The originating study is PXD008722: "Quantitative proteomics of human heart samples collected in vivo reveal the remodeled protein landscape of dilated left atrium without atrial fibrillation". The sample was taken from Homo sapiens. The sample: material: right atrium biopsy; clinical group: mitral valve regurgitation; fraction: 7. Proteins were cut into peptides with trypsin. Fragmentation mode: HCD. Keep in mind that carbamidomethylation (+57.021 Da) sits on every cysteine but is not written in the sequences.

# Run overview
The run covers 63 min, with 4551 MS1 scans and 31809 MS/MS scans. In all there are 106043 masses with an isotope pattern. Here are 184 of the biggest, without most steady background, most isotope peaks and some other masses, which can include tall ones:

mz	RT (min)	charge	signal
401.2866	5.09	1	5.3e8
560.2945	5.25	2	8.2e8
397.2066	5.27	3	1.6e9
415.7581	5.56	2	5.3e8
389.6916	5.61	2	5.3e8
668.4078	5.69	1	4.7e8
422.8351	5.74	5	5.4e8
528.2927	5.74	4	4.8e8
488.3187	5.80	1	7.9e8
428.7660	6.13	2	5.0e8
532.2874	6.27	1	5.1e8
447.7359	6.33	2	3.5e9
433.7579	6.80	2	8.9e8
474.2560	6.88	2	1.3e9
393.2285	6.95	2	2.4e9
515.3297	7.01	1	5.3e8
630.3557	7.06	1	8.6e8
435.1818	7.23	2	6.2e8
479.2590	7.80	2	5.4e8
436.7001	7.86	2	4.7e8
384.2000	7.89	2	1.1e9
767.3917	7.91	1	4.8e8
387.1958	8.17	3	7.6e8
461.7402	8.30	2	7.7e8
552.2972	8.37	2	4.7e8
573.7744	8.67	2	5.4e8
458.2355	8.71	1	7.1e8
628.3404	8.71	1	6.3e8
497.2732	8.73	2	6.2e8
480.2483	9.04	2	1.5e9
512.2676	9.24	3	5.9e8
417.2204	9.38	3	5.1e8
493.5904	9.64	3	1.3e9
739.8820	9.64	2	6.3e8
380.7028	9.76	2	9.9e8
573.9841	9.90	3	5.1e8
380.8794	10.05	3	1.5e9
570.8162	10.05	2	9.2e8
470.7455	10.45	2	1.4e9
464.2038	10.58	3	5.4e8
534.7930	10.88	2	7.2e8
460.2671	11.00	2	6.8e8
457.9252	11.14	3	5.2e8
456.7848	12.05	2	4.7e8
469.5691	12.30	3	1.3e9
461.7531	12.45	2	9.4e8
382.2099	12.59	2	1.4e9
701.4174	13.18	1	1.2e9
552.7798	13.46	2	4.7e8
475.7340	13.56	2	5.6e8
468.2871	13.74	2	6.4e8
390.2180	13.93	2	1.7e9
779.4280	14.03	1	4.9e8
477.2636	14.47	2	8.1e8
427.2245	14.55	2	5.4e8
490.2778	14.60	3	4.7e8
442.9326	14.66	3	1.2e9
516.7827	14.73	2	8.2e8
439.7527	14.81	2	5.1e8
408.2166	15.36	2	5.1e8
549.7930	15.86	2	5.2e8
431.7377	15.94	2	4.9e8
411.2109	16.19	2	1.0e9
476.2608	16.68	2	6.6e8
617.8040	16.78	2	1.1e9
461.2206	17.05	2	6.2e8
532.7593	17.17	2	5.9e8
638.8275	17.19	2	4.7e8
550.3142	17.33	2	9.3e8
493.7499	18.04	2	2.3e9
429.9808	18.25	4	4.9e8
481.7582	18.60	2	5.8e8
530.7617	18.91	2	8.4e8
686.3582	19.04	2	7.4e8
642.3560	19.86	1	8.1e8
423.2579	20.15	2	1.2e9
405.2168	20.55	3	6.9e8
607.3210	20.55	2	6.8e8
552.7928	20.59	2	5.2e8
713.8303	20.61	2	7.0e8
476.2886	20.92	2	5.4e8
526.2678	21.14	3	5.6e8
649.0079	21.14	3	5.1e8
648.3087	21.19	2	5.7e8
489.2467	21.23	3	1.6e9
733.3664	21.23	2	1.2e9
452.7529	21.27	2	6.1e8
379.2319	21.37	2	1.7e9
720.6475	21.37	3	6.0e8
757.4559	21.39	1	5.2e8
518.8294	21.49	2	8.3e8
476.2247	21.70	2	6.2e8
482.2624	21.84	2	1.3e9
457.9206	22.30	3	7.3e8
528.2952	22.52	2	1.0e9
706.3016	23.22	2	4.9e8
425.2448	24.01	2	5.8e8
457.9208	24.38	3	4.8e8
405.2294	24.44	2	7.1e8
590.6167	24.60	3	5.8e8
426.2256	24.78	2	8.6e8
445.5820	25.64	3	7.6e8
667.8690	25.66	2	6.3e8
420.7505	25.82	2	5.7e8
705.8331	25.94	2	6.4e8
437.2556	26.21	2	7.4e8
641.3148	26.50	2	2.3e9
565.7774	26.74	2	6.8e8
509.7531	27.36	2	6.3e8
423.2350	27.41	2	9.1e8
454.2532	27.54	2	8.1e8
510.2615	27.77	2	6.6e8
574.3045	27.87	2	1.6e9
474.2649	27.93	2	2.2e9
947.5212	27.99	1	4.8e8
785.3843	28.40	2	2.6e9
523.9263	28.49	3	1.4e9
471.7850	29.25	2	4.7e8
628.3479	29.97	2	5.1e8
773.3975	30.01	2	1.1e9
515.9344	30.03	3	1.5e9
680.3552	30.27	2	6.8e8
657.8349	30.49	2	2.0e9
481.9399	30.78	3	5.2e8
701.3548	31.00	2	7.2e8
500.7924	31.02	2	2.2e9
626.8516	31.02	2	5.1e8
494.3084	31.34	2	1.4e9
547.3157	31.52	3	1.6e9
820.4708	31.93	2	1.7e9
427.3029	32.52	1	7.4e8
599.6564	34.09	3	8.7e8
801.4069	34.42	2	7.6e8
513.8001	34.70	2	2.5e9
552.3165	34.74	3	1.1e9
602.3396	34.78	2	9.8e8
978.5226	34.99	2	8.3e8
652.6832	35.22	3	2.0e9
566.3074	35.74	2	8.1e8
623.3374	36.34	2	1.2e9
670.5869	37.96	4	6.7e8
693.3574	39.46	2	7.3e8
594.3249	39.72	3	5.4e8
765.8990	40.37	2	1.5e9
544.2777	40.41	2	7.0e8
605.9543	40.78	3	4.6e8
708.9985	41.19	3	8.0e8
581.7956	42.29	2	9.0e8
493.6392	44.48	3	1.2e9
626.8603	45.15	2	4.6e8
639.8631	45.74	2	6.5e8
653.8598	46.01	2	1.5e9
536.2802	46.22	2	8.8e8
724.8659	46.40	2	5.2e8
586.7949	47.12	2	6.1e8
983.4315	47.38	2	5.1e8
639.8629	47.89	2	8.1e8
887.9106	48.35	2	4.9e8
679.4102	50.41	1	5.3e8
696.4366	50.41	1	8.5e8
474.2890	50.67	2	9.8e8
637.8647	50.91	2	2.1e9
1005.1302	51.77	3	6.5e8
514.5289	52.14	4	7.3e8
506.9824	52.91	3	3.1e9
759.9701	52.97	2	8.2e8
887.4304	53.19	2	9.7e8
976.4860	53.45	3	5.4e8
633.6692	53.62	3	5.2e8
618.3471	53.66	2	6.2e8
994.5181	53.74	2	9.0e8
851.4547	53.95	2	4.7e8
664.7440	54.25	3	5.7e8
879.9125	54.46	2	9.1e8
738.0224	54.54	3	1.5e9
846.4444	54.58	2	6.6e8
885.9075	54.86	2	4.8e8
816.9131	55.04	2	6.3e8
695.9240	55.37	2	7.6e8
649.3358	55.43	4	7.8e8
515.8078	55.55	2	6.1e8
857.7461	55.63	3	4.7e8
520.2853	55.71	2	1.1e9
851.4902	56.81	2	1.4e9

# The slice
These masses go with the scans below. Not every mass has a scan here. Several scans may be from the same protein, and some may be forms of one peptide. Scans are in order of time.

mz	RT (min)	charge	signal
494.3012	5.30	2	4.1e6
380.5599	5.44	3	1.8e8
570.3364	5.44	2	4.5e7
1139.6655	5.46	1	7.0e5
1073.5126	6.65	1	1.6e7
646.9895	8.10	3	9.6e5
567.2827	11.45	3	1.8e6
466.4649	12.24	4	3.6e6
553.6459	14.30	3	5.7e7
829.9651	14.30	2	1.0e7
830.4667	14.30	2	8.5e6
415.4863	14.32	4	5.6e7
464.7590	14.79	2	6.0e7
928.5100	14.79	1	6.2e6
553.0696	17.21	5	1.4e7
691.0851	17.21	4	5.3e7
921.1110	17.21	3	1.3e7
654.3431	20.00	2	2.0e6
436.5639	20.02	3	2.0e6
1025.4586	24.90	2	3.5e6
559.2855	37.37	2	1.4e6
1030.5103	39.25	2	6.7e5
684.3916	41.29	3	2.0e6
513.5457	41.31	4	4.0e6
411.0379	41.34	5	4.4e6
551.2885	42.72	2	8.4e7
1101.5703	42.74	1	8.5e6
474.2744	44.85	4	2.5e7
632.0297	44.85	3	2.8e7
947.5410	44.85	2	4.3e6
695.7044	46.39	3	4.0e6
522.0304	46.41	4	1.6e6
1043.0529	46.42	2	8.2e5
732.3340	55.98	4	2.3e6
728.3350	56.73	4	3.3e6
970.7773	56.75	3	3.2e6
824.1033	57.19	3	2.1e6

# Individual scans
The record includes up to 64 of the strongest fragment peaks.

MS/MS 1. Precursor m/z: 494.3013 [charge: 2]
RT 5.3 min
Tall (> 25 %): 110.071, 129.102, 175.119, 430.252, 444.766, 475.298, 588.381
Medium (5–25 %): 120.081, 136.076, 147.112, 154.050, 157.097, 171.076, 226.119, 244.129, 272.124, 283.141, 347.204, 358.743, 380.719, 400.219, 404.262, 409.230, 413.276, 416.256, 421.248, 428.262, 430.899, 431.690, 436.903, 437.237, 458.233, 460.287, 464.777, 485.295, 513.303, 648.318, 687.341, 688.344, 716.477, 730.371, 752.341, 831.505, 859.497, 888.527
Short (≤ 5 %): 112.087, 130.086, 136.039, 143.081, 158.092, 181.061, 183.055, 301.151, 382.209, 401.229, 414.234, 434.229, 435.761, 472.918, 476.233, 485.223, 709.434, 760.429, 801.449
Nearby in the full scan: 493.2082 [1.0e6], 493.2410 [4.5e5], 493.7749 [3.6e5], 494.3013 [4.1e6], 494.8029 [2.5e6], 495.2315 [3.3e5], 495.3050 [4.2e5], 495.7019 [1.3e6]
Top candidate: VGDKIATRK
ID confidence: secure, 99%
Protein: Transketolase (TKT, P29401) (or a close relative)
Annotation:
112.09	R-NH3 immonium
129.10	a(2)
130.09	y(1)-NH3
147.11	y(1)
157.10	b(2)
244.13	a(3)
272.12	b(3)
301.15	internal GDK
358.74	y(6)^2+
382.21	b(4)-H2O
400.22	b(4)
404.26	y(3)
414.23	internal GDKI
416.26	y(7)^2+
421.25	b(8)^2+
435.76	y(8)-H2O^2+
444.77	y(8)^2+
475.30	y(4)
485.30	parent-H2O^2+
513.30	b(5)
588.38	y(5)
716.48	y(6)
831.51	y(7)
888.53	y(8)

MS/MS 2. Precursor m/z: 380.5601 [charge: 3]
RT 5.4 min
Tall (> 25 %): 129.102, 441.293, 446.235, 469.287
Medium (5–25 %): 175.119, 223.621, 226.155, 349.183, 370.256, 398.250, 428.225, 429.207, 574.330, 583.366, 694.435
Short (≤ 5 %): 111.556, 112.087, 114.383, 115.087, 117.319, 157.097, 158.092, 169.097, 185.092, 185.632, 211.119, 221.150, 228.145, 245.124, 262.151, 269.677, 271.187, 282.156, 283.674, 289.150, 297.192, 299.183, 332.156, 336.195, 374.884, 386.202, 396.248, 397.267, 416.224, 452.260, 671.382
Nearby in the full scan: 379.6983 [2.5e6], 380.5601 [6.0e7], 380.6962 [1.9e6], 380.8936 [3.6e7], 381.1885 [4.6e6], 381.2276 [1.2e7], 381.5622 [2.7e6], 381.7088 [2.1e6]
Top candidate: ARAVAPKPSSR
ID confidence: secure, 99%
Protein: NADH dehydrogenase [ubiquinone] iron-sulfur protein 7, mitochondrial (NDUFS7, O75251)
Annotation:
112.09	R-NH3 immonium
157.10	internal PS-CO
158.09	y(1)-NH3
169.10	internal AP
175.12	y(1)
185.09	internal PS
211.12	b(2)-NH3
223.62	y(4)^2+
226.16	internal PK
228.15	b(2)
245.12	y(2)-NH3
262.15	y(2)
271.19	a(3)
282.16	b(3)-NH3
283.67	b(6)^2+
297.19	internal APK
299.18	b(3)
332.16	y(3)-NH3
336.20	y(6)^2+
349.18	y(3)
370.26	a(4)
374.88	parent-NH3^3+
396.25	b(8)^2+
398.25	b(4)
428.23	y(4)-H2O
429.21	y(4)-NH3
441.29	a(5)
446.24	y(4)
452.26	b(5)-NH3
469.29	b(5)
574.33	y(5)
671.38	y(6)
694.44	b(7)

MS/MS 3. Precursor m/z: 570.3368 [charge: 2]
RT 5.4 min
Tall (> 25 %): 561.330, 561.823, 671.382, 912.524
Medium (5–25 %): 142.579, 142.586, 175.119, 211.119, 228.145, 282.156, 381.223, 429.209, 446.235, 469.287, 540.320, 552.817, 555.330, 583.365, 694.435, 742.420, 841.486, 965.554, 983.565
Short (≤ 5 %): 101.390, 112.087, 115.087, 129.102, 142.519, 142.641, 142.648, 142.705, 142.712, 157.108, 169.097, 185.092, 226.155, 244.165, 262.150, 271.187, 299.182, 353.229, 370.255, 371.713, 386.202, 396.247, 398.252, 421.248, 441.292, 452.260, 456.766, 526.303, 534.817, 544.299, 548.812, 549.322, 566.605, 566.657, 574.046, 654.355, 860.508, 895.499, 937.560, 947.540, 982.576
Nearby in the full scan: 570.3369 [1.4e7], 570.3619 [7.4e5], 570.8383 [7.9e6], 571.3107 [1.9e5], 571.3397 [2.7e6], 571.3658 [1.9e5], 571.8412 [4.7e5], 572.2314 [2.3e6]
Same neutral mass as scan 2, in a different charge state and at about the same time. Recurring here: scan 2's b(4), b(5), b(7), b(8)^2+, y(1), y(2), y(4) and y(6).
Top candidate: ARAVAPKPSSR
ID confidence: secure, 99%
Protein: NADH dehydrogenase [ubiquinone] iron-sulfur protein 7, mitochondrial (NDUFS7, O75251)
Annotation:
112.09	R-NH3 immonium
157.11	y(1)-H2O
169.10	internal AP
175.12	y(1)
185.09	internal PS
211.12	b(2)-NH3
226.16	internal PK
228.15	b(2)
262.15	y(2)
271.19	a(3)
282.16	b(3)-NH3
299.18	b(3)
370.26	a(4)
371.71	y(7)^2+
381.22	b(4)-NH3
396.25	b(8)^2+
398.25	b(4)
421.25	y(8)^2+
429.21	y(4)-NH3
441.29	a(5)
446.24	y(4)
452.26	b(5)-NH3
456.77	y(9)^2+
469.29	b(5)
526.30	y(10)-NH3^2+
534.82	y(10)^2+
561.33	parent-H2O^2+
561.82	parent-NH3^2+
654.36	y(6)-NH3
671.38	y(6)
694.44	b(7)
742.42	y(7)
841.49	y(8)
860.51	b(9)-H2O
895.50	y(9)-NH3
912.52	y(9)
937.56	a(10)
947.54	b(10)-H2O
965.55	b(10)

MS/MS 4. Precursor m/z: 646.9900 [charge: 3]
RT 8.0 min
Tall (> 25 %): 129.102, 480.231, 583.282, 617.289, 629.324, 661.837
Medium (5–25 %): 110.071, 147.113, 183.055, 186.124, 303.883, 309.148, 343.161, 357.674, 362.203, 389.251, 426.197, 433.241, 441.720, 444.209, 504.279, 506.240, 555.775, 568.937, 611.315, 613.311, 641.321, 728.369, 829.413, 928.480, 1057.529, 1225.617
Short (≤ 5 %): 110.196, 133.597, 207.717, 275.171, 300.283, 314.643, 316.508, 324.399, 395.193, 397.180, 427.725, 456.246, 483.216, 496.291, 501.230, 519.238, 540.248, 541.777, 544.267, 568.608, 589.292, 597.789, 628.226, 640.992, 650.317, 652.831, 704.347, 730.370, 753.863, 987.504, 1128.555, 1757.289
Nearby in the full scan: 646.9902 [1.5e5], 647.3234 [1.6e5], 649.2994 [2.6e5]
Top candidate: HRADHPPAEVTSHAASGAK
ID confidence: secure, 99%
Protein: LIM domain and actin-binding protein 1 (LIMA1, Q9UHB6)
Annotation:
110.07	H immonium
129.10	y(1)-H2O
147.11	y(1)
275.17	y(3)
309.15	b(5)^2+
357.67	b(6)^2+
362.20	y(4)
395.19	internal PPAE
397.18	internal TSHA
433.24	y(5)
441.72	b(8)^2+
480.23	b(4)
504.28	y(6)
506.24	b(9)^2+
555.78	b(10)^2+
589.29	a(5)
597.79	b(11)-NH3^2+
613.31	y(13)^2+
617.29	b(5)
652.83	y(14)-H2O^2+
661.84	y(14)^2+
728.37	y(8)
730.37	y(15)^2+
753.86	b(14)^2+
829.41	y(9)
928.48	y(10)
1057.53	y(11)
1128.56	y(12)
1225.62	y(13)

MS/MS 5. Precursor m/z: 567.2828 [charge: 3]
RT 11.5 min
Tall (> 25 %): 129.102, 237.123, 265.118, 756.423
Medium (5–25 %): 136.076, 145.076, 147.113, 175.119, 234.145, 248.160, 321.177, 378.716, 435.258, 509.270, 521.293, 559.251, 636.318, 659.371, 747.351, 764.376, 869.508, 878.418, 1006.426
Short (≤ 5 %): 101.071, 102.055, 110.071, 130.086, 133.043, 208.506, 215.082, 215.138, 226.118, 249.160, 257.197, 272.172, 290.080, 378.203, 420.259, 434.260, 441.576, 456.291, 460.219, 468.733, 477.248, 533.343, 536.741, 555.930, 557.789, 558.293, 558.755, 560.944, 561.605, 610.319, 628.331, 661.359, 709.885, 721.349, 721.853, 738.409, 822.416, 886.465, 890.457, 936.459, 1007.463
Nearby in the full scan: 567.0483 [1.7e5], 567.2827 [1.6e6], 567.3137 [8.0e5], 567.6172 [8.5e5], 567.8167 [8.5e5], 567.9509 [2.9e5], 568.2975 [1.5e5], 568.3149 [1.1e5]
Top candidate: ISMTFKNNSPSGGETK as its M+2 isotope
ID confidence: outside chance, 35%
Alternatives: FPEGGKMSQYLDSLK - outside chance, 5%
More than one sequence is compatible with the scan.
Protein: Adhesion G protein-coupled receptor F5 (ADGRF5, Q8IZF2), if the peptide is right
Annotation for the leading candidate:
102.06	E immonium
129.10	y(1)-H2O
130.09	y(1)-NH3
147.11	y(1)
237.12	y(5)-H2O^2+
248.16	y(2)
460.22	b(8)-NH3^2+
468.73	b(8)^2+
822.42	b(7)
936.46	b(8)

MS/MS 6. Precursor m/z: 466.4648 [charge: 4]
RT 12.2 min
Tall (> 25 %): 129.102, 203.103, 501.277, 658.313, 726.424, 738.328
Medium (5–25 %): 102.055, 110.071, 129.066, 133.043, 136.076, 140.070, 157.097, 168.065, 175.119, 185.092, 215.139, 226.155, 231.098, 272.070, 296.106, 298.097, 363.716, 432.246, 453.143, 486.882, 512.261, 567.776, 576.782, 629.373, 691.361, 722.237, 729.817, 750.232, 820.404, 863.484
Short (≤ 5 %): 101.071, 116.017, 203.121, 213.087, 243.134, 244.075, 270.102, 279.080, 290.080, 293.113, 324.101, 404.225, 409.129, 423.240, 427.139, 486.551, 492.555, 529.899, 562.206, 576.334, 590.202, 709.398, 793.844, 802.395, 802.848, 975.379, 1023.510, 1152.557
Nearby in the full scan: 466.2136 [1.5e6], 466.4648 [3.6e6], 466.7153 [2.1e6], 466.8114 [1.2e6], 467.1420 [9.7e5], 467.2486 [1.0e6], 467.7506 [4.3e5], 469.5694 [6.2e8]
Top candidate: no reliable match

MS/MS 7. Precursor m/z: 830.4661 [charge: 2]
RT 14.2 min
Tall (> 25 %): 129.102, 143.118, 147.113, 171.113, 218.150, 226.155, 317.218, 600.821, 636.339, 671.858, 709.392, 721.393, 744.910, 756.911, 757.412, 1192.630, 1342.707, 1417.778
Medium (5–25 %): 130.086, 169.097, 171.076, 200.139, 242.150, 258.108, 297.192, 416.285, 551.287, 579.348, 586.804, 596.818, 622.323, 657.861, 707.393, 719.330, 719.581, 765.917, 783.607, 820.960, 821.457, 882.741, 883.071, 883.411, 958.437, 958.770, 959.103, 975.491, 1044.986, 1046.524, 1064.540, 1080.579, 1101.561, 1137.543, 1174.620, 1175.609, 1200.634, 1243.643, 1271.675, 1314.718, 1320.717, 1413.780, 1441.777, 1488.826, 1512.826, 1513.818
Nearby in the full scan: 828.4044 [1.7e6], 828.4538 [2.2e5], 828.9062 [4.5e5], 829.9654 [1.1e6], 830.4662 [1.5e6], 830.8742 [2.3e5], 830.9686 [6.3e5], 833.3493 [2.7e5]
Top candidate: AVAPKPSSRGEYVVAK as its M+1 isotope
ID confidence: secure, 99%
Protein: NADH dehydrogenase [ubiquinone] iron-sulfur protein 7, mitochondrial (NDUFS7, O75251)
Annotation:
129.10	y(1)-H2O
130.09	y(1)-NH3
143.12	a(2)
147.11	y(1)
169.10	internal AP
171.11	b(2)
200.14	y(2)-H2O
218.15	y(2)
226.16	internal PK
242.15	b(3)
297.19	internal APK
317.22	y(3)
416.29	y(4)
579.35	y(5)
596.82	y(11)^2+
622.32	b(12)^2+
671.86	b(13)^2+
709.39	y(13)^2+
721.39	b(14)^2+
744.91	y(14)^2+
756.91	b(15)^2+
757.41	b(15)^2+ M+1
820.96	parent-H2O^2+
821.46	parent-NH3^2+
1080.58	b(11)
1174.62	y(11)-H2O
1175.61	y(11)-NH3
1192.63	y(11)
1243.64	b(12)
1314.72	a(13)
1320.72	y(12)
1342.71	b(13)
1413.78	a(14)
1417.78	y(13)
1441.78	b(14)
1488.83	y(14)
1512.83	b(15)
1513.82	b(15) M+1

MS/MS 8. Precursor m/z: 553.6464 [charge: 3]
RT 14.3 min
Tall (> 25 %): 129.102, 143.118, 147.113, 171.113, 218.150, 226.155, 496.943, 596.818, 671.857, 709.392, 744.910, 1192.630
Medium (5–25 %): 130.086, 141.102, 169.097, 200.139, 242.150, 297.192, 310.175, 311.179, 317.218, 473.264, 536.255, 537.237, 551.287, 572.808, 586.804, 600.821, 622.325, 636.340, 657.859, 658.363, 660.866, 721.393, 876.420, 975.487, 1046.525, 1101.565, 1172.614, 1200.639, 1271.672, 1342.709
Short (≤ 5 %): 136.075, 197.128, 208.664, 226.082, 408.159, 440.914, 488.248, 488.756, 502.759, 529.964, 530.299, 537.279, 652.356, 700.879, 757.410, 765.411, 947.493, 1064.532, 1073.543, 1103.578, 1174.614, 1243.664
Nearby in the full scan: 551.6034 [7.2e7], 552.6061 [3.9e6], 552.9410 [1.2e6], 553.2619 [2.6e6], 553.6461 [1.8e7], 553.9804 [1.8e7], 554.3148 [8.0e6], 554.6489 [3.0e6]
Top candidate: AVAPKPSSRGEYVVAK
ID confidence: secure, 99%
Protein: NADH dehydrogenase [ubiquinone] iron-sulfur protein 7, mitochondrial (NDUFS7, O75251)
Annotation:
129.10	y(1)-H2O
130.09	y(1)-NH3
136.08	Y immonium
141.10	internal AP-CO
143.12	a(2)
147.11	y(1)
169.10	internal AP
171.11	b(2)
200.14	y(2)-H2O
218.15	y(2)
226.16	internal PK
242.15	b(3)
297.19	internal APK
317.22	y(3)
473.26	y(13)^3+
496.94	y(14)^3+
529.96	y(15)^3+
596.82	y(11)^2+
622.33	b(12)^2+
652.36	y(12)-NH3^2+
660.87	y(12)^2+
671.86	b(13)^2+
700.88	y(13)-NH3^2+
709.39	y(13)^2+
721.39	b(14)^2+
744.91	y(14)^2+
765.41	y(7)
1174.61	y(11)-H2O
1192.63	y(11)
1342.71	b(13)

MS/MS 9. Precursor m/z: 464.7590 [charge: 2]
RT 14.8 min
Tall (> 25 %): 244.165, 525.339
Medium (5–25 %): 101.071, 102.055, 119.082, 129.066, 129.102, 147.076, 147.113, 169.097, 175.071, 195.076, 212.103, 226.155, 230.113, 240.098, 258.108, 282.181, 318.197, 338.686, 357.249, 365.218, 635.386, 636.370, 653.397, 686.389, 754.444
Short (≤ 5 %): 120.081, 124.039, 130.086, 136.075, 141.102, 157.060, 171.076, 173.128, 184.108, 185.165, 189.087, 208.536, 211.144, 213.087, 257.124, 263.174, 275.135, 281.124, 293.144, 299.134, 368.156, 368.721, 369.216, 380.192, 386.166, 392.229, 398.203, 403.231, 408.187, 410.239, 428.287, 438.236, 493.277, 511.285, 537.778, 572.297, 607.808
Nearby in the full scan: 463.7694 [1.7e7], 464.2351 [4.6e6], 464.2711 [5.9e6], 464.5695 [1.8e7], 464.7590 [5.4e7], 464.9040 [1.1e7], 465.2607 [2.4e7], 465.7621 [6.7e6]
Top candidate: SSTQPALPK
ID confidence: secure, 99%
Protein: NADH dehydrogenase [ubiquinone] iron-sulfur protein 7, mitochondrial (NDUFS7, O75251)
Annotation:
101.07	Q immonium
129.10	y(1)-H2O
130.09	y(1)-NH3
141.10	internal PA-CO
147.08	a(2)
147.11	y(1)
157.06	b(2)-H2O
169.10	internal PA
171.08	internal ST-H2O
175.07	b(2)
189.09	internal ST
211.14	internal LP
212.10	internal TQ-H2O
226.16	y(2)-H2O
230.11	internal TQ
244.17	y(2)
258.11	b(3)-H2O
263.17	y(5)^2+
282.18	internal PAL
357.25	y(3)
368.72	y(7)-H2O^2+
369.22	y(7)-NH3^2+
386.17	b(4)-H2O
398.20	internal TQPA
410.24	internal QPAL
428.29	y(4)
525.34	y(5)
636.37	y(6)-NH3
653.40	y(6)
754.44	y(7)

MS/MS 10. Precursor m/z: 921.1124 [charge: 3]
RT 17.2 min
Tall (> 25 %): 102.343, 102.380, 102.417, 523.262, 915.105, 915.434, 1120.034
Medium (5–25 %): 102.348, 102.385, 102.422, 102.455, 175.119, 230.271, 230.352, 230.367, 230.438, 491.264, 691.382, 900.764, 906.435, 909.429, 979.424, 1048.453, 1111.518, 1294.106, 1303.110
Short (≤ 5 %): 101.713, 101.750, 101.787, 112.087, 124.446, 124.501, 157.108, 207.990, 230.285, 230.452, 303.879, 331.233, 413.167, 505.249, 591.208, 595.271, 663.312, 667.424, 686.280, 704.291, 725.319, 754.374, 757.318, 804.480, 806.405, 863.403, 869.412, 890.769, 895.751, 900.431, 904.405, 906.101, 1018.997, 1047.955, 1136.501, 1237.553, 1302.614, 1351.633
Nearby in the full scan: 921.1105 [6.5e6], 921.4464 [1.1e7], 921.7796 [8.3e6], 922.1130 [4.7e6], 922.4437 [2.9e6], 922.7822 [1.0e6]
Top candidate: RVLGQLHGGPSSCSATGTNRSDQYGR
ID confidence: probable, 90%
Protein: Protease 1 (P15636, Achromobacter lyticus), a common contaminant
Annotation:
112.09	R-NH3 immonium
157.11	y(1)-H2O
175.12	y(1)
505.25	y(4)-H2O
523.26	y(4)
663.31	y(12)^2+
667.42	b(6)
725.32	y(6)
754.37	b(15)^2+
804.48	b(7)
863.40	y(7)-H2O
915.11	parent-H2O^3+
915.43	parent-NH3^3+
979.42	y(19)^2+
1019.00	b(20)^2+
1047.96	y(20)^2+
1048.45	y(20)^2+ M+1
1111.52	b(22)-NH3^2+
1120.03	b(22)^2+
1136.50	y(10)-NH3
1237.55	y(11)-NH3
1294.11	b(25)^2+
1303.11	y(25)^2+

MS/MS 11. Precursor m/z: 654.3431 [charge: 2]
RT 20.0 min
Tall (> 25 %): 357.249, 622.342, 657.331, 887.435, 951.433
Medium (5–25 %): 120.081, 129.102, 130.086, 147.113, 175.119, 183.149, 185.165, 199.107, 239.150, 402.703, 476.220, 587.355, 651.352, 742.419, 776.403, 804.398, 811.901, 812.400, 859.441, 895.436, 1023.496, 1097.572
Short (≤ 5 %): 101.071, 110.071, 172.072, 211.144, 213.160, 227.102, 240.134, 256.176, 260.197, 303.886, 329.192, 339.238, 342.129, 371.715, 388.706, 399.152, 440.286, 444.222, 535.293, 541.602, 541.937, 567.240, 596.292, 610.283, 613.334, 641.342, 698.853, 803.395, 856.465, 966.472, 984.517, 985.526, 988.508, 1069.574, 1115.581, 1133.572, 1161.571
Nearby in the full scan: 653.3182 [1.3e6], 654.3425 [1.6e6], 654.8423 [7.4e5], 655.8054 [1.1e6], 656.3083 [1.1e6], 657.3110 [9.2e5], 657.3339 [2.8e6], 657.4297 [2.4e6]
Top candidate: VRQSADFM(ox)PLK
ID confidence: secure, 99%
Protein: Atypical kinase COQ8A, mitochondrial (COQ8A, Q8NI60)
Annotation:
101.07	Q immonium
120.08	F immonium
129.10	y(1)-H2O
130.09	y(1)-NH3
147.11	y(1)
239.15	b(2)-NH3
256.18	b(2)
260.20	y(2)
339.24	y(3)-H2O
357.25	y(3)
402.70	b(7)^2+
440.29	y(4)-CH4SO
476.22	b(8)^2+
587.36	y(5)-CH4SO
596.29	y(10)-NH3^2+
622.34	parent-CH4SO^2+
651.35	y(5)
657.33	b(6)
776.40	a(7)
804.40	b(7)
887.44	b(8)-CH4SO
951.43	b(8)
988.51	y(9)-CH4SO
1097.57	b(10)-CH4SO
1133.57	a(10)
1161.57	b(10)

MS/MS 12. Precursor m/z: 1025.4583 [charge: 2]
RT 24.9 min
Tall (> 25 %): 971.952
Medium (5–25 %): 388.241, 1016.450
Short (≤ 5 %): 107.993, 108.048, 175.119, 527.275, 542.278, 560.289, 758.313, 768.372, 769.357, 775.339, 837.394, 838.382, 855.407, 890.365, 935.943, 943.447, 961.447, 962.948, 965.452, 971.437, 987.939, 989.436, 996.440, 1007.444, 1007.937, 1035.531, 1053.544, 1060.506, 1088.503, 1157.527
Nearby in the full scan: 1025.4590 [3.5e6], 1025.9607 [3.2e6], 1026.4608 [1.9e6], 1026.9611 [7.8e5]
Top candidate: GVSGSCNIDVVCP(ox)EGDGRR
ID confidence: outside chance, 35%
Protein: Protease 1 (P15636, Achromobacter lyticus), a common contaminant, if the peptide is right
Annotation:
175.12	y(1)
388.24	y(3)
542.28	y(5)-H2O
560.29	y(5)
758.31	b(8)-NH3
775.34	b(8)
890.37	b(9)
987.94	y(18)-H2O^2+
989.44	b(10)
1016.45	parent-H2O^2+
1060.51	a(11)
1088.50	b(11)

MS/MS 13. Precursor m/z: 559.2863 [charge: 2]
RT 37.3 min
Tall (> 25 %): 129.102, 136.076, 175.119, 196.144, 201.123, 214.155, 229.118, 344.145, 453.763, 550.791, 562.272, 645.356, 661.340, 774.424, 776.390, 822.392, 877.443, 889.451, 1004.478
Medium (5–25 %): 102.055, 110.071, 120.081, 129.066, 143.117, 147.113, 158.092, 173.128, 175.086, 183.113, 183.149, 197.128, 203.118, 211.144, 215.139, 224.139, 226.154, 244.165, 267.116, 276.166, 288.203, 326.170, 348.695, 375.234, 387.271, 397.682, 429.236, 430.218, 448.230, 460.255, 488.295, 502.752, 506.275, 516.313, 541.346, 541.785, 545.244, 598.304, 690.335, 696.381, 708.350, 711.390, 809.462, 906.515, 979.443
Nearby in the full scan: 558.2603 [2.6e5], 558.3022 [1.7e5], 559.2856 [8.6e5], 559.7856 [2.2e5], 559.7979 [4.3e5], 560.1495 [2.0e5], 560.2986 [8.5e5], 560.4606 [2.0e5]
Top candidate: LDDLVNW(ox)AR
ID confidence: favoured, 75%
Protein: NADH dehydrogenase [ubiquinone] iron-sulfur protein 7, mitochondrial (NDUFS7, O75251), if the peptide is right
Annotation:
158.09	y(1)-NH3
175.12	y(1)
201.12	a(2)
229.12	b(2)
344.15	b(3)
430.22	y(3)-H2O
448.23	y(3)
545.24	y(4)-NH3
562.27	y(4)
661.34	y(5)
774.42	y(6)
889.45	y(7)
1004.48	y(8)

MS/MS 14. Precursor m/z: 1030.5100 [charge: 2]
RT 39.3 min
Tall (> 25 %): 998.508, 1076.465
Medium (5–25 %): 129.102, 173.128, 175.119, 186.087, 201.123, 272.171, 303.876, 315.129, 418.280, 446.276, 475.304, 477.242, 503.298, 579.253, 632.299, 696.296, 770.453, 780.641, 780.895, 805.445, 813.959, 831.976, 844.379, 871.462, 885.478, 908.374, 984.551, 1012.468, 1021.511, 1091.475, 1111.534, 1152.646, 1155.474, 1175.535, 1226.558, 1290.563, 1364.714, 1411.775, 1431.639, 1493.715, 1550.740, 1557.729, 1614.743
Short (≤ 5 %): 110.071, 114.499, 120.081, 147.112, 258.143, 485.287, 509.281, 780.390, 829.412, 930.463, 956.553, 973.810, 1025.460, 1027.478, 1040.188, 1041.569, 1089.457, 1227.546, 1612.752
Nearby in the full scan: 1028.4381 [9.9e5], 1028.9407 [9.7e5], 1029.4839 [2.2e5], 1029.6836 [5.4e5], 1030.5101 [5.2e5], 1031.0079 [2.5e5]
Top candidate: KGFIGPGIDVPAPDM(ox)STGER
ID confidence: probable, 90%
Protein: Glutamate dehydrogenase 1, mitochondrial (GLUD1, P00367)
Annotation:
120.08	F immonium
175.12	y(1)
418.28	a(4)
446.28	b(4)
475.30	a(5)
485.29	b(5)-H2O
503.30	b(5)
632.30	y(6)-CH4SO
696.30	y(6)
770.45	b(8)
844.38	y(8)-CH4SO
885.48	b(9)
908.37	y(8)
956.55	a(10)
984.55	b(10)
998.51	parent-CH4SO^2+
1012.47	y(10)-CH4SO
1021.51	parent-H2O^2+
1076.47	y(10)
1111.53	y(11)-CH4SO
1152.65	b(12)
1175.54	y(11)
1226.56	y(12)-CH4SO
1290.56	y(12)
1364.71	b(14)
1493.72	y(15)-CH4SO
1550.74	y(16)-CH4SO
1557.73	y(15)
1614.74	y(16)

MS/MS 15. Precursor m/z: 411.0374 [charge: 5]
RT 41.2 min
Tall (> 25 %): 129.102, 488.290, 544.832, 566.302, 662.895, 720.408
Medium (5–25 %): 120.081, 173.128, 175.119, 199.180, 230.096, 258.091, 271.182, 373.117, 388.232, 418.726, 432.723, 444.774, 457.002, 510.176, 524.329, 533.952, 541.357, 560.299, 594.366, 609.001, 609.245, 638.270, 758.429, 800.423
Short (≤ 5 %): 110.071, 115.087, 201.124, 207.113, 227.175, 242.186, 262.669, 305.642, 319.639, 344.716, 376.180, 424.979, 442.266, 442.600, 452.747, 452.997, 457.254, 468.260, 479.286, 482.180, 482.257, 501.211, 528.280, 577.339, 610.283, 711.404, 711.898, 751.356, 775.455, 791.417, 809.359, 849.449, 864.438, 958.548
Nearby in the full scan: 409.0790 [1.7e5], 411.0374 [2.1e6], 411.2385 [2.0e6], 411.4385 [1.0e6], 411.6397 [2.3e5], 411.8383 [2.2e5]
Top candidate: IIKPCN(deam)HVLSLSFPIRR
ID confidence: secure, 99%
Protein: Glutamate dehydrogenase 1, mitochondrial (GLUD1, P00367) (or a close relative)
Annotation:
110.07	H immonium
120.08	F immonium
173.13	internal LS-CO
175.12	y(1)
199.18	a(2)
201.12	internal LS
227.18	b(2)
230.10	internal PC-CO
242.19	internal IK
258.09	internal PC
262.67	y(4)-NH3^2+
271.18	y(4)^2+
344.72	y(5)^2+
373.12	internal PCN(deam)
388.23	y(6)^2+
432.72	b(7)^2+
442.27	y(11)^3+
442.60	y(11)^3+ M+1
444.77	y(7)^2+
479.29	y(8)-H2O^2+
482.26	b(8)^2+
488.29	y(8)^2+
501.21	internal KPCN(deam)
510.18	internal PCN(deam)H
524.33	y(4)-NH3
533.95	y(13)^3+
541.36	y(4)
544.83	y(9)^2+
566.30	y(14)^3+
594.37	y(10)^2+
609.00	y(15)^3+
609.25	internal PCN(deam)HV
662.90	y(11)^2+
711.40	y(12)-H2O^2+
711.90	y(12)-NH3^2+
720.41	y(12)^2+
758.43	y(6)-NH3
775.46	y(6)
791.42	y(13)-H2O^2+
800.42	y(13)^2+
864.44	b(7)
958.55	y(8)-NH3

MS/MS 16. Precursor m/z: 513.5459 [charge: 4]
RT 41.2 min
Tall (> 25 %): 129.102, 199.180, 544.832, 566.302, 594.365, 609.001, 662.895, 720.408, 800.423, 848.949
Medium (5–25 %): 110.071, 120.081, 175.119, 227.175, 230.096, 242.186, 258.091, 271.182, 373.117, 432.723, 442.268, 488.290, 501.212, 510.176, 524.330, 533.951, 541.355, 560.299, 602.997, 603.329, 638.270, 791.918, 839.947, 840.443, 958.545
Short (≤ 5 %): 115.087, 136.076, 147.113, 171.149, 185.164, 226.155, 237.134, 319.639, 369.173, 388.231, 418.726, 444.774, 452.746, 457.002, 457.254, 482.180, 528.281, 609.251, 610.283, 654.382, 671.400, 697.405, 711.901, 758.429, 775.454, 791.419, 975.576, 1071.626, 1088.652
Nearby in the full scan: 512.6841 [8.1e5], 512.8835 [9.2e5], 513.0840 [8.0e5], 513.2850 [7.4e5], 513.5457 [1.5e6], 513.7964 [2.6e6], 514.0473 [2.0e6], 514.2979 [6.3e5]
Same neutral mass as scan 15, at another charge and at about the same time. Recurring here: that scan's y(10)^2+, y(11)^2+, y(11)^3+, y(12)^2+, y(13)^2+, y(13)^3+, y(14)^3+ and y(15)^3+.
Top candidate: IIKPCN(deam)HVLSLSFPIRR
ID confidence: secure, 99%
Protein: Glutamate dehydrogenase 1, mitochondrial (GLUD1, P00367) (or a close relative)
Annotation:
110.07	H immonium
120.08	F immonium
175.12	y(1)
199.18	a(2)
226.16	internal KP
227.18	b(2)
230.10	internal PC-CO
237.13	internal HV
242.19	internal IK
258.09	internal PC
271.18	y(4)^2+
373.12	internal PCN(deam)
388.23	y(6)^2+
432.72	b(7)^2+
442.27	y(11)^3+
444.77	y(7)^2+
457.00	y(15)^4+
457.25	y(15)^4+ M+1
488.29	y(8)^2+
501.21	internal KPCN(deam)
510.18	internal PCN(deam)H
524.33	y(4)-NH3
533.95	y(13)^3+
541.36	y(4)
544.83	y(9)^2+
566.30	y(14)^3+
594.37	y(10)^2+
609.00	y(15)^3+
654.38	y(11)-NH3^2+
662.90	y(11)^2+
671.40	y(5)-NH3
711.90	y(12)-NH3^2+
720.41	y(12)^2+
758.43	y(6)-NH3
775.45	y(6)
791.42	y(13)-H2O^2+
791.92	y(13)-NH3^2+
800.42	y(13)^2+
839.95	y(14)-H2O^2+
840.44	y(14)-NH3^2+
848.95	y(14)^2+
958.55	y(8)-NH3
975.58	y(8)
1071.63	y(9)-NH3
1088.65	y(9)

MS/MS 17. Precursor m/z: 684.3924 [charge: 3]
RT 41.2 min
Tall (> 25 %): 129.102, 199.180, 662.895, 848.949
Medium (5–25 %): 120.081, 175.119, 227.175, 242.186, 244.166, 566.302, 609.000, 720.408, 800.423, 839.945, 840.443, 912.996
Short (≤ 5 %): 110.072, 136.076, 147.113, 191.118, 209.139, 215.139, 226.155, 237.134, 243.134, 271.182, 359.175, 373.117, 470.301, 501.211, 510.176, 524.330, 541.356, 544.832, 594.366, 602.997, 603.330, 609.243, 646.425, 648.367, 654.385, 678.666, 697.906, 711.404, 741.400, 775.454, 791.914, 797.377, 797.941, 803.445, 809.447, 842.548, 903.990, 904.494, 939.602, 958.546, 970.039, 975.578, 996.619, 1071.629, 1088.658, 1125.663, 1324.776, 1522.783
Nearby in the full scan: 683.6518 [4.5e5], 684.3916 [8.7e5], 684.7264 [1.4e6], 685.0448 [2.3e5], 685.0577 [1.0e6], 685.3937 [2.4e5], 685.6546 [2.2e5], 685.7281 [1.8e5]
Same neutral mass as scan 16, at another charge and at about the same time. Recurring here: that scan's y(9)^2+, y(10)^2+, y(11)^2+, y(12)^2+, y(13)^2+, y(14)^2+, y(14)^3+ and y(15)^3+.
Top candidate: IIKPCN(deam)HVLSLSFPIRR
ID confidence: secure, 99%
Protein: Glutamate dehydrogenase 1, mitochondrial (GLUD1, P00367) (or a close relative)
Annotation:
110.07	H immonium
120.08	F immonium
175.12	y(1)
199.18	a(2)
209.14	internal HV-CO
226.16	internal KP
227.18	b(2)
237.13	internal HV
242.19	internal IK
271.18	y(4)^2+
373.12	internal PCN(deam)
501.21	internal KPCN(deam)
510.18	internal PCN(deam)H
524.33	y(4)-NH3
541.36	y(4)
544.83	y(9)^2+
566.30	y(14)^3+
594.37	y(10)^2+
609.00	y(15)^3+
609.24	internal PCN(deam)HV
654.39	y(11)-NH3^2+
662.90	y(11)^2+
711.40	y(12)-H2O^2+
720.41	y(12)^2+
775.45	y(6)
791.91	y(13)-NH3^2+
800.42	y(13)^2+
839.95	y(14)-H2O^2+
840.44	y(14)-NH3^2+
848.95	y(14)^2+
903.99	y(15)-H2O^2+
904.49	y(15)-H2O^2+ M+1
913.00	y(15)^2+
958.55	y(8)-NH3
975.58	y(8)
1071.63	y(9)-NH3
1088.66	y(9)
1324.78	y(11)

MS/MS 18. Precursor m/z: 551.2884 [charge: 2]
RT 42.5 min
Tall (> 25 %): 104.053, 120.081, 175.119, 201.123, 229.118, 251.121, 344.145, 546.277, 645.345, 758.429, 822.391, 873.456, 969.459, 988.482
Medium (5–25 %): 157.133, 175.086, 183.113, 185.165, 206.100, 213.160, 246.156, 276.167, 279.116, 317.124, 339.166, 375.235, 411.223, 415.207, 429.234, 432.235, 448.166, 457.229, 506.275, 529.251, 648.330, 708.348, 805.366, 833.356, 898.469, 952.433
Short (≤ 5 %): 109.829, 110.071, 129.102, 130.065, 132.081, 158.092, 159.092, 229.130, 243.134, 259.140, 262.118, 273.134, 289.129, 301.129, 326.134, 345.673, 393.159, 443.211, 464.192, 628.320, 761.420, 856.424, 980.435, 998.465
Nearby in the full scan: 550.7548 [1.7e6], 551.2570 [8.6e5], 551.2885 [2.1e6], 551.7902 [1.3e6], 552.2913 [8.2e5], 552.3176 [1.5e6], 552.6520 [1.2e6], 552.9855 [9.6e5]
Top candidate: LDDLVNWAR
ID confidence: secure, 99%
Protein: NADH dehydrogenase [ubiquinone] iron-sulfur protein 7, mitochondrial (NDUFS7, O75251)
Annotation:
158.09	y(1)-NH3
159.09	W immonium
175.12	y(1)
185.17	internal LV-CO
201.12	a(2)
213.16	internal LV
229.12	b(2)
229.13	y(2)-NH3
246.16	y(2)
273.13	internal NW-CO
301.13	internal NW
326.13	b(3)-H2O
344.15	b(3)
415.21	y(3)-NH3
429.23	a(4)
432.24	y(3)
443.21	internal DDLV
457.23	b(4)
529.25	y(4)-NH3
546.28	y(4)
628.32	y(5)-NH3
645.35	y(5)
758.43	y(6)
856.42	b(7)
873.46	y(7)
988.48	y(8)
Likely co-fragmented peptide: MFNWM(ox)VTR, charge 2, m/z 550.75; its peaks: y(2) 276.17, b(2) 279.12, y(3) 375.24, b(3) 393.16, y(5) 708.35, y(6) 822.39, y(7) 969.46

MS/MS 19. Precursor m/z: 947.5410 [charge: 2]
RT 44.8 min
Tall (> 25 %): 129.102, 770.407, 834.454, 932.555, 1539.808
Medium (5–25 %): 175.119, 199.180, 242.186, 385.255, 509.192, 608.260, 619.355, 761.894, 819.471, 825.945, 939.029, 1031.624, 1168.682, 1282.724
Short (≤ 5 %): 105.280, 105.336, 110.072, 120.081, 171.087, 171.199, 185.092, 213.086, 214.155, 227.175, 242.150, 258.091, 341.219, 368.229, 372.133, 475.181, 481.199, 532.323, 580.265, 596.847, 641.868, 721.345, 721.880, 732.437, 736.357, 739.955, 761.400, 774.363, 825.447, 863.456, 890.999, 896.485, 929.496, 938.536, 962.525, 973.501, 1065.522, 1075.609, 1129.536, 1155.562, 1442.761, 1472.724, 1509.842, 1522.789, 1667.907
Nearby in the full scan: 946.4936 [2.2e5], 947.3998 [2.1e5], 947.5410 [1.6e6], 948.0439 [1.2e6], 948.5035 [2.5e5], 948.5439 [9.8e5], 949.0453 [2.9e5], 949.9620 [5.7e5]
Against scan 15, the neutral mass is about 157.08 Da lighter. Recurring here: scan 15's b(2) and y(1). Shifted by that mass, divided by the ion's charge: scan 15's y(12)^2+ to 641.87 (y(11)^2+ here), y(13)^2+ to 721.88 (y(12)^2+ here).
Top candidate: IIKPCNHVLSLSFPIR
ID confidence: secure, 99%
Protein: Glutamate dehydrogenase 1, mitochondrial (GLUD1, P00367) (or a close relative)
Annotation:
110.07	H immonium
120.08	F immonium
175.12	y(1)
199.18	a(2)
227.18	b(2)
242.19	internal IK
258.09	internal PC
368.23	y(3)-NH3
372.13	internal PCN
385.26	y(3)
509.19	internal PCNH
532.32	y(4)
608.26	internal PCNHV
619.36	y(5)
641.87	y(11)^2+
721.35	internal PCNHVL
721.88	y(12)^2+
732.44	y(6)
761.40	y(13)-H2O^2+
761.89	y(13)-NH3^2+
770.41	y(13)^2+
819.47	y(7)
825.45	y(14)-H2O^2+
825.95	y(14)-NH3^2+
834.45	y(14)^2+
863.46	b(7)
891.00	y(15)^2+
932.56	y(8)
938.54	parent-H2O^2+
939.03	parent-NH3^2+
962.53	b(8)
1031.62	y(9)
1075.61	b(9)
1168.68	y(10)
1282.72	y(11)
1442.76	y(12)
1522.79	y(13)-NH3
1539.81	y(13)
1667.91	y(14)

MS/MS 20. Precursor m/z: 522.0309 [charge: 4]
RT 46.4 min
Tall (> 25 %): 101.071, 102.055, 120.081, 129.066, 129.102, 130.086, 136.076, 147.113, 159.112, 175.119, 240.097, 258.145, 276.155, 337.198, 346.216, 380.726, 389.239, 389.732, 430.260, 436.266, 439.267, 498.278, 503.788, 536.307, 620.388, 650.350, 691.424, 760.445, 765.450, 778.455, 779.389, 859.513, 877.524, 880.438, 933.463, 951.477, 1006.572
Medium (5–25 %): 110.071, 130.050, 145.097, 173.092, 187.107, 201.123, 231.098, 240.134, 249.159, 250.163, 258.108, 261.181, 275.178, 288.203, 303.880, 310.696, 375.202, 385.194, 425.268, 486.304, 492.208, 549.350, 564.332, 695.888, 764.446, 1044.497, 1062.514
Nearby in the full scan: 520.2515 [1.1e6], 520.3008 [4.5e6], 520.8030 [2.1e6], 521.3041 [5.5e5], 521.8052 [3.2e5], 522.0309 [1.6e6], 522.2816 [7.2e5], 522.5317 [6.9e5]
Top candidate: KAHVLAASVEQATENFLEK
ID confidence: secure, 99%
Protein: Catenin alpha-1 (CTNNA1, P35221)
Annotation:
101.07	Q immonium
102.06	E immonium
110.07	H immonium
120.08	F immonium
129.10	y(1)-H2O
130.09	y(1)-NH3
145.10	internal AT-CO
147.11	y(1)
159.11	internal SV-CO
173.09	internal AT
187.11	internal SV
231.10	internal TE
240.10	internal EQ-H2O
258.11	internal EQ
258.15	y(2)-H2O
275.18	b(5)^2+
276.16	y(2)
310.70	b(6)^2+
337.20	b(3)
346.22	b(7)^2+
375.20	internal NFL
380.73	b(8)-H2O^2+
389.24	y(3)
389.73	b(8)^2+
430.26	b(9)-H2O^2+
436.27	b(4)
439.27	b(9)^2+
492.21	internal TENF
503.79	b(10)^2+
536.31	y(4)
549.35	b(5)
620.39	b(6)
650.35	y(5)
691.42	b(7)
760.45	b(8)-H2O
778.46	b(8)
779.39	y(6)
859.51	b(9)-H2O
877.52	b(9)
880.44	y(7)
933.46	y(8)-H2O
951.48	y(8)
1006.57	b(10)
1062.51	y(9)-NH3

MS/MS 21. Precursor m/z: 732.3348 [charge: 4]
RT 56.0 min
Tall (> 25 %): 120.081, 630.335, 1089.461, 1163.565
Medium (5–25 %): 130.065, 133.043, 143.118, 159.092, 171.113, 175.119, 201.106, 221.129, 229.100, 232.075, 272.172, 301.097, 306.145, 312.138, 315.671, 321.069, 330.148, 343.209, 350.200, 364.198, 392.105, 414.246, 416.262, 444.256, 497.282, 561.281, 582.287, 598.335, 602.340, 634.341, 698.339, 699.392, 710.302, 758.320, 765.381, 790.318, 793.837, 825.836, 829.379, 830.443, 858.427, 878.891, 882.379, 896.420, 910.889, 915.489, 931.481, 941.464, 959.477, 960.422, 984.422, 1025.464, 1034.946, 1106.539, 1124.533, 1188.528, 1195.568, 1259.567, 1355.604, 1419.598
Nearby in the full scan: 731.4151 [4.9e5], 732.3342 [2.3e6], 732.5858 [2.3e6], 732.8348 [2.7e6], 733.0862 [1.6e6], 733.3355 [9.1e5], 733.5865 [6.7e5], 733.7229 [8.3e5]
Top candidate: RSSLWPMTFGLACCAVEMMHM(ox)AAPR
ID confidence: secure, 99%
Protein: NADH dehydrogenase [ubiquinone] iron-sulfur protein 7, mitochondrial (NDUFS7, O75251)
Annotation:
120.08	F immonium
133.04	C(cam) immonium
143.12	internal GL-CO
159.09	W immonium
171.11	internal GL
175.12	y(1)
201.11	internal PM-CO
229.10	internal PM
232.08	internal AC
272.17	y(2)
306.15	internal TFG
312.14	internal PMT-H2O
315.67	b(5)^2+
321.07	internal CC
330.15	internal PMT
343.21	y(3)
364.20	b(6)^2+
392.11	internal ACC
414.25	y(4)
416.26	a(4)
444.26	b(4)
497.28	y(5)-CH4SO
561.28	y(5)
582.29	b(10)^2+
602.34	a(5)
630.34	b(5)
634.34	y(6)-CH4SO
698.34	y(6)
710.30	y(12)^2+
758.32	y(13)-CH4SO^2+
765.38	y(7)-CH4SO
790.32	y(13)^2+
793.84	y(14)-CH4SO^2+
825.84	y(14)^2+
829.38	y(7)
858.43	b(7)
878.89	y(16)-CH4SO^2+
882.38	y(15)^2+
896.42	y(8)-CH4SO
910.89	y(16)^2+
931.48	a(8)
941.46	b(8)-H2O
959.48	b(8)
960.42	y(8)
984.42	y(17)^2+
1025.46	y(9)-CH4SO
1034.95	y(18)^2+
1089.46	y(9)
1106.54	b(9)
1124.53	y(10)-CH4SO
1163.57	b(10)
1188.53	y(10)
1195.57	y(11)-CH4SO
1259.57	y(11)
1355.60	y(12)-CH4SO
1419.60	y(12)

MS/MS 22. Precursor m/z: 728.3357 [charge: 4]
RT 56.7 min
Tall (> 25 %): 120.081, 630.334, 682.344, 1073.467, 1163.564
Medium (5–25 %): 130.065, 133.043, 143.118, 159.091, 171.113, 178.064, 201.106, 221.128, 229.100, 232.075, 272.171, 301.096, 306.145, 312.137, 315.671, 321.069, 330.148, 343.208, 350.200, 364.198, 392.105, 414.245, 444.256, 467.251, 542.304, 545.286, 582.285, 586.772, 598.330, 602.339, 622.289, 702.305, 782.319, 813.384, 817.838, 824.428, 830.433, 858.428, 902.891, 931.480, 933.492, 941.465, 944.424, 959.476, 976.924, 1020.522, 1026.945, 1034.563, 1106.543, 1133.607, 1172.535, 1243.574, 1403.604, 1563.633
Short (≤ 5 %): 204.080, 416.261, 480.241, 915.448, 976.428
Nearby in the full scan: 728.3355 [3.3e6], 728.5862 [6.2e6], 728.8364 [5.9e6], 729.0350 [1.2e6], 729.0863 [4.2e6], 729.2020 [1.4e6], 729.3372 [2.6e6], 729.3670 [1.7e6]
Against scan 21, the neutral mass is about 16.00 Da lighter. The peaks in common include that scan's b(7), b(8), b(9), b(10), b(10)^2+, y(2), y(3) and y(4). Shifted by that mass: that scan's y(5) to 545.29, y(6) to 682.34, y(7) to 813.38, y(8) to 944.42, y(9) to 1073.47.
Top candidate: RSSLWPMTFGLACCAVEMMHMAAPR
ID confidence: secure, 99%
Protein: NADH dehydrogenase [ubiquinone] iron-sulfur protein 7, mitochondrial (NDUFS7, O75251)
Annotation:
120.08	F immonium
133.04	C(cam) immonium
143.12	internal GL-CO
159.09	W immonium
171.11	internal GL
201.11	internal PM-CO
204.08	internal AC-CO
229.10	internal PM
232.08	internal AC
272.17	y(2)
306.15	internal TFG
312.14	internal PMT-H2O
315.67	b(5)^2+
321.07	internal CC
330.15	internal PMT
343.21	y(3)
364.20	b(6)^2+
392.11	internal ACC
414.25	y(4)
416.26	a(4)
444.26	b(4)
480.24	b(8)^2+
545.29	y(5)
582.29	b(10)^2+
586.77	y(10)^2+
602.34	a(5)
622.29	y(11)^2+
630.33	b(5)
682.34	y(6)
702.31	y(12)^2+
782.32	y(13)^2+
813.38	y(7)
817.84	y(14)^2+
830.43	a(7)
858.43	b(7)
902.89	y(16)^2+
931.48	a(8)
941.47	b(8)-H2O
944.42	y(8)
959.48	b(8)
976.43	y(17)^2+
976.92	y(17)^2+ M+1
1026.95	y(18)^2+
1073.47	y(9)
1106.54	b(9)
1163.56	b(10)
1172.54	y(10)
1243.57	y(11)
1403.60	y(12)
1563.63	y(13)

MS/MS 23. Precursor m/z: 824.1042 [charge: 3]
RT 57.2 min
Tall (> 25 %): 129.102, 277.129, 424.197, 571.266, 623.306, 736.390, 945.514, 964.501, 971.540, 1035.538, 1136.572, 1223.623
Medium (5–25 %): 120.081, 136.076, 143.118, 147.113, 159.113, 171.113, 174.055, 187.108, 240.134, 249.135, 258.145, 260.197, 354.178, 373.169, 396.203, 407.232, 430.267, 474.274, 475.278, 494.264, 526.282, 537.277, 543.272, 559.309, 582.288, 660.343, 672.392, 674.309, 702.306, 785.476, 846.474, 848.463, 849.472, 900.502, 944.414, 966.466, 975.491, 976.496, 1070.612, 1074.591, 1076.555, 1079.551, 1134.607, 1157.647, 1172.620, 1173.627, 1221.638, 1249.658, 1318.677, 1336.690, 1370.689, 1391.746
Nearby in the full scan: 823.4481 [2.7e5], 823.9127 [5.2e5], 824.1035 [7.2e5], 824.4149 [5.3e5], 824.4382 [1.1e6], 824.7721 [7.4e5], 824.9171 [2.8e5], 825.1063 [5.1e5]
Top candidate: LKGYTNW(diox)AIGLSVADLIESM(ox)LK
ID confidence: favoured, 80%
Protein: L-lactate dehydrogenase B chain (LDHB, P07195), if the peptide is right
Annotation:
129.10	y(1)-H2O
136.08	Y immonium
147.11	y(1)
240.13	internal GLS-H2O
258.15	internal GLS
260.20	y(2)
373.17	internal SVAD
407.23	y(3)
430.27	y(4)-CH4SO
494.26	y(4)
559.31	y(5)-CH4SO
623.31	y(5)
672.39	y(6)-CH4SO
736.39	y(6)
785.48	y(7)-CH4SO
849.47	y(7)
900.50	y(8)-CH4SO
964.50	y(8)
966.47	b(8)
971.54	y(9)-CH4SO
1035.54	y(9)
1070.61	y(10)-CH4SO
1079.55	b(9)
1134.61	y(10)
1136.57	b(10)
1157.65	y(11)-CH4SO
1221.64	y(11)
1249.66	b(11)
1318.68	b(12)-H2O
1336.69	b(12)
1391.75	y(13)

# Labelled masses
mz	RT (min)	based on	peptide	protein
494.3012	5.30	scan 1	VGDKIATRK	TKT (or a close relative)
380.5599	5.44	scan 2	ARAVAPKPSSR	NDUFS7
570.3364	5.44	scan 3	ARAVAPKPSSR	NDUFS7
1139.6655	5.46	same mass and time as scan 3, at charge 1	ARAVAPKPSSR	NDUFS7
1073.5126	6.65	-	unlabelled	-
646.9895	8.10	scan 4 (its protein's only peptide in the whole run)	HRADHPPAEVTSHAASGAK	LIMA1 (rests on one peptide)
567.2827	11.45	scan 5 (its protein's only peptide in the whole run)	ISMTFKNNSPSGGETK as its M+2 isotope (only a guess)	ADGRF5, if the peptide is right (rests on one peptide)
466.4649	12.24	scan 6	unlabelled	-
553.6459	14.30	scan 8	AVAPKPSSRGEYVVAK	NDUFS7
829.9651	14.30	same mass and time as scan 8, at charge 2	AVAPKPSSRGEYVVAK	NDUFS7
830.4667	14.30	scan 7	AVAPKPSSRGEYVVAK as its M+1 isotope	NDUFS7
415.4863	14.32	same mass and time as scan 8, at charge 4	AVAPKPSSRGEYVVAK	NDUFS7
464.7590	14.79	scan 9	SSTQPALPK	NDUFS7
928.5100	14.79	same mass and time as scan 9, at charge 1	SSTQPALPK	NDUFS7
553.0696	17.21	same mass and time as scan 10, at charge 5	RVLGQLHGGPSSCSATGTNRSDQYGR	Protease 1 (P15636) of Achromobacter lyticus, a contaminant
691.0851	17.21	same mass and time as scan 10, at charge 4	RVLGQLHGGPSSCSATGTNRSDQYGR	Protease 1 (P15636) of Achromobacter lyticus, a contaminant
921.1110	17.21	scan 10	RVLGQLHGGPSSCSATGTNRSDQYGR	Protease 1 (P15636) of Achromobacter lyticus, a contaminant
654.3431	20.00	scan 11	VRQSADFM(ox)PLK	COQ8A
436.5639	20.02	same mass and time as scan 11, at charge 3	VRQSADFM(ox)PLK	COQ8A
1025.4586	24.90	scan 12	GVSGSCNIDVVCP(ox)EGDGRR (only a guess)	Protease 1 (P15636) of Achromobacter lyticus, a contaminant, if the peptide is right
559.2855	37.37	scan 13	LDDLVNW(ox)AR (uncertain)	NDUFS7, if the peptide is right
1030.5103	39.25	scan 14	KGFIGPGIDVPAPDM(ox)STGER	GLUD1
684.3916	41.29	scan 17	IIKPCN(deam)HVLSLSFPIRR	GLUD1 (or a close relative)
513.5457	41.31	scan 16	IIKPCN(deam)HVLSLSFPIRR	GLUD1 (or a close relative)
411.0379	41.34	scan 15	IIKPCN(deam)HVLSLSFPIRR	GLUD1 (or a close relative)
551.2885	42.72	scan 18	LDDLVNWAR	NDUFS7
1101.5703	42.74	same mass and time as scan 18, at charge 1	LDDLVNWAR	NDUFS7
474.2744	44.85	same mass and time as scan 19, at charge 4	IIKPCNHVLSLSFPIR	GLUD1 (or a close relative)
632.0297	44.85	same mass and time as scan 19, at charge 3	IIKPCNHVLSLSFPIR	GLUD1 (or a close relative)
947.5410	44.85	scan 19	IIKPCNHVLSLSFPIR	GLUD1 (or a close relative)
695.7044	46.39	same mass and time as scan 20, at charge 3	KAHVLAASVEQATENFLEK	CTNNA1
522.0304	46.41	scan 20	KAHVLAASVEQATENFLEK	CTNNA1
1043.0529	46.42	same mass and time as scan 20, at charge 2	KAHVLAASVEQATENFLEK	CTNNA1
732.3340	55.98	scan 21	RSSLWPMTFGLACCAVEMMHM(ox)AAPR	NDUFS7
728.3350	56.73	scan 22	RSSLWPMTFGLACCAVEMMHMAAPR	NDUFS7
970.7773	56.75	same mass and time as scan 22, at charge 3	RSSLWPMTFGLACCAVEMMHMAAPR	NDUFS7
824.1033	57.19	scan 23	LKGYTNW(diox)AIGLSVADLIESM(ox)LK (uncertain)	LDHB, if the peptide is right

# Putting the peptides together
- Scans 2, 3, 7, 8, 9, 18, 21 and 22: 5 peptides of NADH dehydrogenase [ubiquinone] iron-sulfur protein 7, mitochondrial (NDUFS7, O75251). These scans cover residues 40-100 of its 213 residues. Scan 13 may belong here too.
- Scans 14, 15, 16, 17 and 19: 3 peptides of Glutamate dehydrogenase 1, mitochondrial (GLUD1, P00367). These scans cover residues 108-124 and 212-231 of its 558 residues. 2 of the peptides could also come from a close relative.